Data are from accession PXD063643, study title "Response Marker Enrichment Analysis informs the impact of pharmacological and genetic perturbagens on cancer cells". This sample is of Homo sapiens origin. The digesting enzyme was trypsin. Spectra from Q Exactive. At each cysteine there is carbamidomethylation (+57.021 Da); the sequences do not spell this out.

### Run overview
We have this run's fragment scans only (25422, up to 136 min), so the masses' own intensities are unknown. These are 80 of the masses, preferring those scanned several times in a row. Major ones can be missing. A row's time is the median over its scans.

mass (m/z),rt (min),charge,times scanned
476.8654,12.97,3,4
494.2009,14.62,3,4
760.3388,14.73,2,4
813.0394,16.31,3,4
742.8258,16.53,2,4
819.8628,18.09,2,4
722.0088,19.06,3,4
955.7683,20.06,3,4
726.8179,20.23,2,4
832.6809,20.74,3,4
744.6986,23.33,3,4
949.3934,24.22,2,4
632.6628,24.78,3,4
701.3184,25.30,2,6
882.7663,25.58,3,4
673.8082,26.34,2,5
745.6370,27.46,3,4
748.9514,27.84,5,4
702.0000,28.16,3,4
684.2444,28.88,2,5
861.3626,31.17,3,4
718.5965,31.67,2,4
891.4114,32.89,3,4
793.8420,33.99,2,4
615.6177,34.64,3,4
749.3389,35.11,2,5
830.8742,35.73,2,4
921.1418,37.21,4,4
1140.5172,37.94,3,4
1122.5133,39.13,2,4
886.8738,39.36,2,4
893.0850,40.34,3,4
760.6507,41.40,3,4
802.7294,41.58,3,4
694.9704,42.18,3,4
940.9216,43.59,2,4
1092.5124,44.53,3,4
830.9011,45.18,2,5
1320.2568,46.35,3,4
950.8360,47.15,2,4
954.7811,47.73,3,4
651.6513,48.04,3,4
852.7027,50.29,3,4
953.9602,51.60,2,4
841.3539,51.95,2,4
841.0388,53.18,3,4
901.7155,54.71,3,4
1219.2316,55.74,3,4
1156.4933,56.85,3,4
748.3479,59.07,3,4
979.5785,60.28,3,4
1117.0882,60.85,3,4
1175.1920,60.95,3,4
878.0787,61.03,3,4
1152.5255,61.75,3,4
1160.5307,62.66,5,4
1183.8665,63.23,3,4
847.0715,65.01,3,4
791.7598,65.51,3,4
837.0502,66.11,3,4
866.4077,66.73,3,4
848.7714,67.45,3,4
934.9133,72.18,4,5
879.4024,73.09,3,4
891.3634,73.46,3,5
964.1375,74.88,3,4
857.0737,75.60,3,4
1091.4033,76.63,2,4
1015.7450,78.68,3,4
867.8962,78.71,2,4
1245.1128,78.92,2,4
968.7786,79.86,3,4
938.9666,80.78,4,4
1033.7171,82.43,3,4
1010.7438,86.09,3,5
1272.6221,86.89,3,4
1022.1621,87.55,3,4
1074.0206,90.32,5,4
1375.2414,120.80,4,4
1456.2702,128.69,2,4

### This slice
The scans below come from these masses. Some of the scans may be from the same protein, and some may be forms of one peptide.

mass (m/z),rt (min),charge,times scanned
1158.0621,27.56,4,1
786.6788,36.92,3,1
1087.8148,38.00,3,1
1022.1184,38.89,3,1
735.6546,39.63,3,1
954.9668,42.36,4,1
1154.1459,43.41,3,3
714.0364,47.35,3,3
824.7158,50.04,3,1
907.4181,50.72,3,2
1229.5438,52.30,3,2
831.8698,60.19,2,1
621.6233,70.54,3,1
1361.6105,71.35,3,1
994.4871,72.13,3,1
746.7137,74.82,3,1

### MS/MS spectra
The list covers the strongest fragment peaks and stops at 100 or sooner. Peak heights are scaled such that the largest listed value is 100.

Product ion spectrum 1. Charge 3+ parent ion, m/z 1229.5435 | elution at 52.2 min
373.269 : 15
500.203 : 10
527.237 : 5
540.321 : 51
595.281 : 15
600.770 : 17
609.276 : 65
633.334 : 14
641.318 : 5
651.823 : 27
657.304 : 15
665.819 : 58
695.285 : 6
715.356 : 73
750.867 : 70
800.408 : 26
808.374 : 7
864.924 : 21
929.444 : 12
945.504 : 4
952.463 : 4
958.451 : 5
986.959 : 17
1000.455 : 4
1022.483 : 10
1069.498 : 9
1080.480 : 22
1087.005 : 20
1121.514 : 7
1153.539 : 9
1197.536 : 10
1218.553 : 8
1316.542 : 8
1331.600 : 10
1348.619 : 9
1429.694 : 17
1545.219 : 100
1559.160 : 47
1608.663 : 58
Assigned peaks: b12-NH3²⁺ at 600.77 | b12²⁺ at 609.28 | b13-NH3²⁺ at 657.30 | b13²⁺ at 665.82 | b7 at 695.29 | b14²⁺ at 715.36 | b15²⁺ at 750.87 | b16²⁺ at 800.41 | b8 at 808.37 | b17²⁺ at 864.92 | b18²⁺ at 929.44 | b19²⁺ at 986.96 | b20²⁺ at 1022.48 | b11 at 1080.48 | b21²⁺ at 1087.01 | b22-H3PO4²⁺ at 1121.51 | y10 at 1218.55 | b14 at 1429.69 | b29-H3PO4²⁺ at 1559.16 | b30-H3PO4²⁺ at 1608.66
Putative IDs: {"CGSGPVHISGQHLVAVEEDAES(ph)EDEEEEDVKLL": "99%"}

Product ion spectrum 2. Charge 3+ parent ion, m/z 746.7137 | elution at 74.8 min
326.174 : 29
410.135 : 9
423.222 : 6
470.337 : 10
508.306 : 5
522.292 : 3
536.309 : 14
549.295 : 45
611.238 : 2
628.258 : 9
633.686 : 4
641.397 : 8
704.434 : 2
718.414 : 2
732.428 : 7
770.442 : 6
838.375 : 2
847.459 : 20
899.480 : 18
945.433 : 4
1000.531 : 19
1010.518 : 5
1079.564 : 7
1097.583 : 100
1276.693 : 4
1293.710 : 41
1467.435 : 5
Assigned peaks: b3 at 410.14 | internal-PLDP at 423.22 | y4 at 470.34 | b5-H3PO4 at 522.29 | internal-PLDPL at 536.31 | y10²⁺ at 549.30 | internal-PTEEGN at 628.26 | y6 at 641.40 | y7 at 770.44 | b8-H3PO4 at 847.46 | y8 at 899.48 | b8 at 945.43 | y9 at 1000.53 | y10-H2O at 1079.56 | y10 at 1097.58 | y12-NH3 at 1276.69 | y12 at 1293.71
Putative IDs: {"S(ph)ELPLDPLPVPTEEGNPLLK": "90%"}

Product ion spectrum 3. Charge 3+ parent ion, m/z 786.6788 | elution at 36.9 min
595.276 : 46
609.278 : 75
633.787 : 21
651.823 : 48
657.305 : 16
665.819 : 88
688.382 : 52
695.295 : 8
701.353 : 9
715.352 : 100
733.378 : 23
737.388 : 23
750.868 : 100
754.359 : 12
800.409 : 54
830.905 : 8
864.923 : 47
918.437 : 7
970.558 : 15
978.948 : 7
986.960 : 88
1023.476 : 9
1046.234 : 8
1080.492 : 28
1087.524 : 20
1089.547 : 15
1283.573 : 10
Compared with scan 1, the neutral mass is about 1328.59 Da lighter. Recurring here: scan 1's b11, b12²⁺, b13²⁺, b14²⁺, b15²⁺, b16²⁺, b17²⁺ and b19²⁺.
Assigned peaks: b12²⁺ at 609.28 | b13-NH3²⁺ at 657.31 | b13²⁺ at 665.82 | b7 at 695.30 | b14²⁺ at 715.35 | b15²⁺ at 750.87 | b16²⁺ at 800.41 | b17²⁺ at 864.92 | b19²⁺ at 986.96 | b11 at 1080.49
Putative IDs: {"CGSGPVHISGQHLVAVEEDAES(ph)": "90%"}

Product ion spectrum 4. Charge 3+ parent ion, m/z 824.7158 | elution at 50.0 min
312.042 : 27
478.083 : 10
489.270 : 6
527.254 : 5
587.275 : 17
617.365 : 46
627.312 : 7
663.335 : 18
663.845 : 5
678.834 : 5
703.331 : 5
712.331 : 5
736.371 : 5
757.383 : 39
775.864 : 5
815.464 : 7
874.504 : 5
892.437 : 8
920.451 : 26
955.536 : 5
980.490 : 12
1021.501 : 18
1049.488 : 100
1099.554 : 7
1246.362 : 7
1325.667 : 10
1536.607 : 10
Assigned peaks: y9²⁺ at 527.25 | b5 at 587.28 | y5 at 617.37 | y13-H3PO4²⁺ at 663.34 | y13²⁺ at 712.33 | b7 at 757.38 | y7 at 815.46 | b8 at 920.45 | b9 at 1049.49 | y13-H3PO4 at 1325.67
Putative IDs: {"RSDLDLGYEPEGSAS(ph)PTPPYLK": "80%", "RSDLDLGYEPEGS(ph)ASPTPPYLK": "5%"}
Too few site-determining ions to place the modification firmly.

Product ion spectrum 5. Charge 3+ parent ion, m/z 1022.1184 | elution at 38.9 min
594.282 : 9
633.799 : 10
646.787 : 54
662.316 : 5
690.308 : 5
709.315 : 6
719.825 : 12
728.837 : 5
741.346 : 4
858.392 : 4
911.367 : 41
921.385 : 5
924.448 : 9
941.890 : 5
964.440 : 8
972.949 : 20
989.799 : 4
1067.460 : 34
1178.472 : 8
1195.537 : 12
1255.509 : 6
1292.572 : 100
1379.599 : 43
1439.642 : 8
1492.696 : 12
Assigned peaks: y6 at 594.28 | y13²⁺ at 646.79 | y14²⁺ at 690.31 | y7 at 709.32 | y9 at 911.37 | y11 at 1067.46 | y12-NH3 at 1178.47 | y12 at 1195.54 | y13 at 1292.57 | y14 at 1379.60 | b12-H2O at 1439.64 | y15 at 1492.70
Putative IDs: {"QLVNNKDTTS(ph)FEDISPQGVSDDSSTGSR": "35%", "QLVNNKDT(ph)TSFEDISPQGVSDDSSTGSR": "20%", "QLVNNKDTT(ph)SFEDISPQGVSDDSSTGSR": "20%", "QLVNNKDTTSFEDIS(ph)PQGVSDDSSTGSR": "15%"}
Too few site-determining ions to place the modification firmly.

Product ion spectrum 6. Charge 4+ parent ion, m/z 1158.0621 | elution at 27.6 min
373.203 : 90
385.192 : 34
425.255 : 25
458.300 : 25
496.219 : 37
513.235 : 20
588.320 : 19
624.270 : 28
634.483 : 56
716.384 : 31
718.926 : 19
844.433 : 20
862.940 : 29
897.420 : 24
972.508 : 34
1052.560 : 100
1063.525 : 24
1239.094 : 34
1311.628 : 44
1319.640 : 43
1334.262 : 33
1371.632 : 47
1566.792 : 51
Assigned peaks: b4 at 373.20 | y3 at 425.26 | internal-QQQQ at 513.24 | y4 at 588.32 | y5 at 716.38 | y6 at 844.43 | y7 at 972.51
Putative IDs: {"STAILPEQQQQQQQQQQQQQQQQQQQQQQQQQQYHIR": "60%"}

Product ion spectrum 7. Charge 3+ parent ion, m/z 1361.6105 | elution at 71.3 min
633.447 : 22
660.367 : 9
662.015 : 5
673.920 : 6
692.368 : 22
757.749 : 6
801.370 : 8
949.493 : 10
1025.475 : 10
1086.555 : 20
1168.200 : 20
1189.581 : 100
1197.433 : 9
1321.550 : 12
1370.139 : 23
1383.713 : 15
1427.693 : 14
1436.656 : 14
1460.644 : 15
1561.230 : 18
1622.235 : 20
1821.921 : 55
Assigned peaks: y6 at 660.37 | y13²⁺ at 692.37 | y9 at 949.49 | y10 at 1086.56 | y22²⁺ at 1189.58 | y25-NH3²⁺ at 1370.14 | y13 at 1383.71 | y28²⁺ at 1561.23
Putative IDs: {"QAQSS(ph)PPWSYDQSYPSYLSQMTSPSIHSTTPLSSTR": "40%", "QAQS(ph)SPPWSYDQSYPSYLSQMTSPSIHSTTPLSSTR": "10%"}
Too few site-determining ions to place the modification firmly.

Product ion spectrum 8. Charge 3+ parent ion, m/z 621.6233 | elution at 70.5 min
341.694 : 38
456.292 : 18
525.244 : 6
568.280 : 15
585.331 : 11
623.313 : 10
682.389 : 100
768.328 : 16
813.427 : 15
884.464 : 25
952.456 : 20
Assigned peaks: y6²⁺ at 341.69 | y4 at 456.29 | b5-H3PO4 at 525.24 | y5 at 585.33 | y6 at 682.39 | b7-H3PO4 at 768.33 | y7 at 813.43 | y8 at 884.46 | b9-H3PO4 at 952.46
Putative IDs: {"S(ph)MPNLQDIAMPELAPR": "90%"}

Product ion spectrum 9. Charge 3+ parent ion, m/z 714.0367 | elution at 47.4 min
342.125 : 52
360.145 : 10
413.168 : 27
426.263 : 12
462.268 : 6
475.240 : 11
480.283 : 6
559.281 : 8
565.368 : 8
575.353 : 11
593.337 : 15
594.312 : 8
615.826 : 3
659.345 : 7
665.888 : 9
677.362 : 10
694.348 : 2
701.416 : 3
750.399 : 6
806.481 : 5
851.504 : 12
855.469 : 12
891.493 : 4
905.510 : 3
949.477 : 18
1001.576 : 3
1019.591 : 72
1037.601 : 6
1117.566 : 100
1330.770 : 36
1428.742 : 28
Assigned peaks: b3-H2O at 342.13 | b3 at 360.15 | b4-H2O at 413.17 | y4-H3PO4 at 426.26 | y8²⁺ at 475.24 | internal-PLAPT at 480.28 | y10²⁺ at 559.28 | y11²⁺ at 615.83 | y13-H3PO4²⁺ at 665.89 | b7-H2O at 694.35 | y14-H3PO4²⁺ at 701.42 | y14²⁺ at 750.40 | y16-H3PO4²⁺ at 806.48 | y8-H3PO4 at 851.50 | y16²⁺ at 855.47 | y8 at 949.48 | y10-H3PO4 at 1019.59 | y10 at 1117.57 | y13-H3PO4 at 1330.77 | y13 at 1428.74
Putative IDs: {"(ac)-SETAPLAPTIPAPAEKT(ph)PVK": "90%"}

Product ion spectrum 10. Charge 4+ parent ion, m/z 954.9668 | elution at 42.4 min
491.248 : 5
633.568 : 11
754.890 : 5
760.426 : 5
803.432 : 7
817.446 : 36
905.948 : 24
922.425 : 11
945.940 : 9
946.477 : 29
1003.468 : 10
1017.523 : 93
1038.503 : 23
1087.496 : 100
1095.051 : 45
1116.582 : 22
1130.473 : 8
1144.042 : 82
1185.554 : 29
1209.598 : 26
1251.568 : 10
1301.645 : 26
Assigned peaks: y5 at 491.25 | y8 at 760.43 | y9 at 817.45 | y10 at 946.48 | b20²⁺ at 1003.47 | y11 at 1017.52 | b22-H3PO4²⁺ at 1038.50 | b22²⁺ at 1087.50 | b23-H3PO4²⁺ at 1095.05 | y12 at 1116.58 | b23²⁺ at 1144.04 | b24-H2O²⁺ at 1185.55 | b25-H3PO4²⁺ at 1209.60 | y14 at 1301.65
Putative IDs: {"SLDGAAAVDSADRS(ph)PRPTSAPAITQGQVAEGGVLDASAK": "45%", "SLDGAAAVDSADRSPRPTS(ph)APAITQGQVAEGGVLDASAK": "15%", "SLDGAAAVDS(ph)ADRSPRPTSAPAITQGQVAEGGVLDASAK": "10%", "S(ph)LDGAAAVDSADRSPRPTSAPAITQGQVAEGGVLDASAK": "10%"}
Too few site-determining ions to place the modification firmly.

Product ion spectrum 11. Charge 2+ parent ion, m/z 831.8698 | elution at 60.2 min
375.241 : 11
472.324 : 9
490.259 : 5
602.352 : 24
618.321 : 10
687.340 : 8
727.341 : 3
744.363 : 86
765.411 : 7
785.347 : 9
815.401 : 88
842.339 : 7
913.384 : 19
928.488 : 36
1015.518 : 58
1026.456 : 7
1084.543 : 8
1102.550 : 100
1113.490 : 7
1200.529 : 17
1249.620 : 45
Assigned peaks: y3 at 375.24 | y4 at 490.26 | y5 at 618.32 | y6-H3PO4 at 687.34 | y7-H3PO4 at 744.36 | y8-H3PO4 at 815.40 | y7 at 842.34 | y8 at 913.38 | y9-H3PO4 at 928.49 | y10-H3PO4 at 1015.52 | y9 at 1026.46 | y11-H3PO4 at 1102.55 | y10 at 1113.49 | y11 at 1200.53 | y12-H3PO4 at 1249.62
Putative IDs: {"DSLFSSLAGS(ph)QDLSR": "98%"}

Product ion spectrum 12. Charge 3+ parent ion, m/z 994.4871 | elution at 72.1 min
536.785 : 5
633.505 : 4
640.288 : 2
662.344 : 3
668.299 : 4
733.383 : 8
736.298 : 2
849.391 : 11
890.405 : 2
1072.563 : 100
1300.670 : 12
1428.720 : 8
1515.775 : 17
Assigned peaks: y10²⁺ at 536.79 | y6 at 662.34 | b13-H2O²⁺ at 668.30 | y7 at 733.38 | b6 at 736.30 | b7 at 849.39 | b17-NH3²⁺ at 890.41 | y10 at 1072.56 | y12 at 1300.67 | y13 at 1428.72 | y14 at 1515.78
Putative IDs: {"TRS(ph)PDVISSASTALSQDIPEIASEALSR": "75%", "T(ph)RSPDVISSASTALSQDIPEIASEALSR": "15%"}
Too few site-determining ions to place the modification firmly.

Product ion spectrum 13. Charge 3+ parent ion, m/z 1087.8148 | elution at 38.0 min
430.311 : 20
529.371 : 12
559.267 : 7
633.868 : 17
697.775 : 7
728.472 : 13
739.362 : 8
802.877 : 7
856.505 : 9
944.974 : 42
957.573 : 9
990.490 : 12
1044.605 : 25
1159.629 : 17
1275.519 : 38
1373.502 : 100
Assigned peaks: y5 at 529.37 | y7 at 728.47 | y15-NH3²⁺ at 802.88 | y18²⁺ at 944.97 | y9 at 957.57 | y10 at 1044.61 | y11 at 1159.63 | b13-H3PO4 at 1275.52 | b13 at 1373.50
Putative IDs: {"S(ph)QQSSGRTSGSDDPGICSNTDSTQAQVLLGK": "15%", "SQQS(ph)SGRTSGSDDPGICSNTDSTQAQVLLGK": "10%", "SQQSS(ph)GRTSGSDDPGICSNTDSTQAQVLLGK": "10%", "SQQSSGRTSGS(ph)DDPGICSNTDSTQAQVLLGK": "10%"}
Too few site-determining ions to place the modification firmly.

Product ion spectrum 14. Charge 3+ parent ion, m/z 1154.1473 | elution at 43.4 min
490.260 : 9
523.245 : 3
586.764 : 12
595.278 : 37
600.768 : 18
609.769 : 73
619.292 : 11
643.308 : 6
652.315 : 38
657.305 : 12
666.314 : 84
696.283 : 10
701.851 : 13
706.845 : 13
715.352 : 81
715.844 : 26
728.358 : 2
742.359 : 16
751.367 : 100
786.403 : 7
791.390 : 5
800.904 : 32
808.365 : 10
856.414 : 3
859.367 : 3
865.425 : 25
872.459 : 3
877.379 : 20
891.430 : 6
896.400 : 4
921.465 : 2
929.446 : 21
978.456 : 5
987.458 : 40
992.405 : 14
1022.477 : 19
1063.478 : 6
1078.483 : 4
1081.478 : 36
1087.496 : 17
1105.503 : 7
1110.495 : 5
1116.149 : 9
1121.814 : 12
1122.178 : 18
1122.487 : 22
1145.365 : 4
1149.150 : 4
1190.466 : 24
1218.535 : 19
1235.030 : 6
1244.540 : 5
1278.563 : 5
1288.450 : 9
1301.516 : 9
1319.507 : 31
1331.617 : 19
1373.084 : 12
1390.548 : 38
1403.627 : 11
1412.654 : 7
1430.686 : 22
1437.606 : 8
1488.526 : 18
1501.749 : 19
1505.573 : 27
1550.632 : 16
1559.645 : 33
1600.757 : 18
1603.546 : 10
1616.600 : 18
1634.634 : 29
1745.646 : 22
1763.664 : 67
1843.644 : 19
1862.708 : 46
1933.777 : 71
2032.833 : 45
Compared with scan 1, this peptide measures about 226.19 Da lighter. The peaks in common include that scan's b8, b14²⁺, b18²⁺ and b20²⁺.
Assigned peaks: y4 at 490.26 | b12-NH3²⁺ at 600.77 | y5 at 619.29 | b13-NH3²⁺ at 657.31 | b14-NH3²⁺ at 706.85 | b14²⁺ at 715.35 | b15-NH3²⁺ at 742.36 | b16-H2O²⁺ at 791.39 | b8 at 808.37 | b17-NH3²⁺ at 856.41 | y7-H2O at 859.37 | y7 at 877.38 | b18²⁺ at 929.45 | b19-NH3²⁺ at 978.46 | y8 at 992.41 | b20²⁺ at 1022.48 | b11-NH3 at 1063.48 | b21-NH3²⁺ at 1078.48 | y10-H3PO4 at 1190.47 | b23²⁺ at 1235.03 | y10 at 1288.45 | y11-H3PO4 at 1319.51 | y12-H3PO4 at 1390.55 | b14-NH3 at 1412.65 | y12 at 1488.53 | y13-H3PO4 at 1505.57 | b28²⁺ at 1550.63 | y13 at 1603.55 | y14-H3PO4 at 1634.63 | y15-H3PO4 at 1763.66 | y15-H2O at 1843.64 | y16-H3PO4 at 1862.71 | y17-H3PO4 at 1933.78 | y18-H3PO4 at 2032.83
Putative IDs: {"CGSGPVHISGQHLVAVEEDAES(ph)EDEEEEDVK": "99%"}

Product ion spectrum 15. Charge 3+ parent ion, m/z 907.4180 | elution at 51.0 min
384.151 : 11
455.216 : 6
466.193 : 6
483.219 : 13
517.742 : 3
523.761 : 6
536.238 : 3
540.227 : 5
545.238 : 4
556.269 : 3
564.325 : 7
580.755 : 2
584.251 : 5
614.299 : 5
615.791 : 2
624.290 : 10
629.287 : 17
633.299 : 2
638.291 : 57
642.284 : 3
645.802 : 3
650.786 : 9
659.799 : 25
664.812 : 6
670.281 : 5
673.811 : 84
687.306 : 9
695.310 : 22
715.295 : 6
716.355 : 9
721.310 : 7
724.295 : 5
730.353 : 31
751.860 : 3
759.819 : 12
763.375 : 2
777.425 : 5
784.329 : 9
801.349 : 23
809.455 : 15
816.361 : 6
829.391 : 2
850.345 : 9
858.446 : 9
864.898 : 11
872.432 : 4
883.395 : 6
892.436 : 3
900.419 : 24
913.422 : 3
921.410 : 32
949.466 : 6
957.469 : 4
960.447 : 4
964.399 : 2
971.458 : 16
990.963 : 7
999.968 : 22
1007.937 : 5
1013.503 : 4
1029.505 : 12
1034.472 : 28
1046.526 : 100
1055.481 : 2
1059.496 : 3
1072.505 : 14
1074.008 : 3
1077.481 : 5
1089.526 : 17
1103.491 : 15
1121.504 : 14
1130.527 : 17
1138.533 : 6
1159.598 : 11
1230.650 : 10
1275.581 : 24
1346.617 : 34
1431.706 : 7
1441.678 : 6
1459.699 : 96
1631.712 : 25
Assigned peaks: none made
Putative IDs: none found

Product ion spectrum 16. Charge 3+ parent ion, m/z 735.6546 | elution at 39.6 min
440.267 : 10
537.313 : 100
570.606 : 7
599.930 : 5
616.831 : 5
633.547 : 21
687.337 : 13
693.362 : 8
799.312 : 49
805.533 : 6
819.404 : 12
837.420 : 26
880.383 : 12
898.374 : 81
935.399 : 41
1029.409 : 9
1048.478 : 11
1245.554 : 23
Assigned peaks: y4 at 440.27 | y5 at 537.31 | y7-H3PO4 at 693.36 | b8 at 799.31 | y9-H3PO4 at 837.42 | b9-H2O at 880.38 | b9 at 898.37 | y9 at 935.40 | b10 at 1029.41 | y10 at 1048.48
Putative IDs: {"APEEGDAEVMQLGSSS(ph)PPPAR": "70%", "APEEGDAEVMQLGSS(ph)SPPPAR": "15%"}
Too few site-determining ions to place the modification firmly.

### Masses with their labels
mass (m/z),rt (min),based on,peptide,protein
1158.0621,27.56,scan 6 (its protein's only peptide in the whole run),STAILPEQQQQQQQQQQQQQQQQQQQQQQQQQQYHIR (uncertain),"MED12, if the peptide is right (rests on one peptide)"
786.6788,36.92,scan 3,CGSGPVHISGQHLVAVEEDAES(ph),NPM1
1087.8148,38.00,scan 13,S(ph)QQSSGRTSGSDDPGICSNTDSTQAQVLLGK (only a guess),"EHBP1, if the peptide is right"
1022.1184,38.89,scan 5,QLVNNKDTTS(ph)FEDISPQGVSDDSSTGSR (site uncertain),CCDC88A
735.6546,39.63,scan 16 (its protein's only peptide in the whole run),APEEGDAEVMQLGSSS(ph)PPPAR (site uncertain),PWWP2B (rests on one peptide)
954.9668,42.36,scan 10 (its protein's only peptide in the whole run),SLDGAAAVDSADRS(ph)PRPTSAPAITQGQVAEGGVLDASAK (only a guess),"EPB41, if the peptide is right (rests on one peptide)"
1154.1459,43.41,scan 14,CGSGPVHISGQHLVAVEEDAES(ph)EDEEEEDVK,NPM1
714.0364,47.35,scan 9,(ac)-SETAPLAPTIPAPAEKT(ph)PVK,H1-3
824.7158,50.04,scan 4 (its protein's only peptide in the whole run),RSDLDLGYEPEGSAS(ph)PTPPYLK (site uncertain),AXIN1 (rests on one peptide)
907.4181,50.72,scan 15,unknown,-
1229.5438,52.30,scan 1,CGSGPVHISGQHLVAVEEDAES(ph)EDEEEEDVKLL,NPM1
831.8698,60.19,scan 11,DSLFSSLAGS(ph)QDLSR,ARHGEF18
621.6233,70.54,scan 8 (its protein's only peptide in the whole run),S(ph)MPNLQDIAMPELAPR,DENND3 (rests on one peptide)
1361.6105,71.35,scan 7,QAQSS(ph)PPWSYDQSYPSYLSQMTSPSIHSTTPLSSTR (only a guess),"RUNX2, if the peptide is right"
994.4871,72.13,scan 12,TRS(ph)PDVISSASTALSQDIPEIASEALSR (site uncertain),EDC4
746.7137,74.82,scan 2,S(ph)ELPLDPLPVPTEEGNPLLK,SLC1A5

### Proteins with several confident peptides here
- Scans 1, 3 and 14: 3 peptides of Nucleophosmin (NPM1, P06748). These scans cover residues 104-136 of its 294 residues.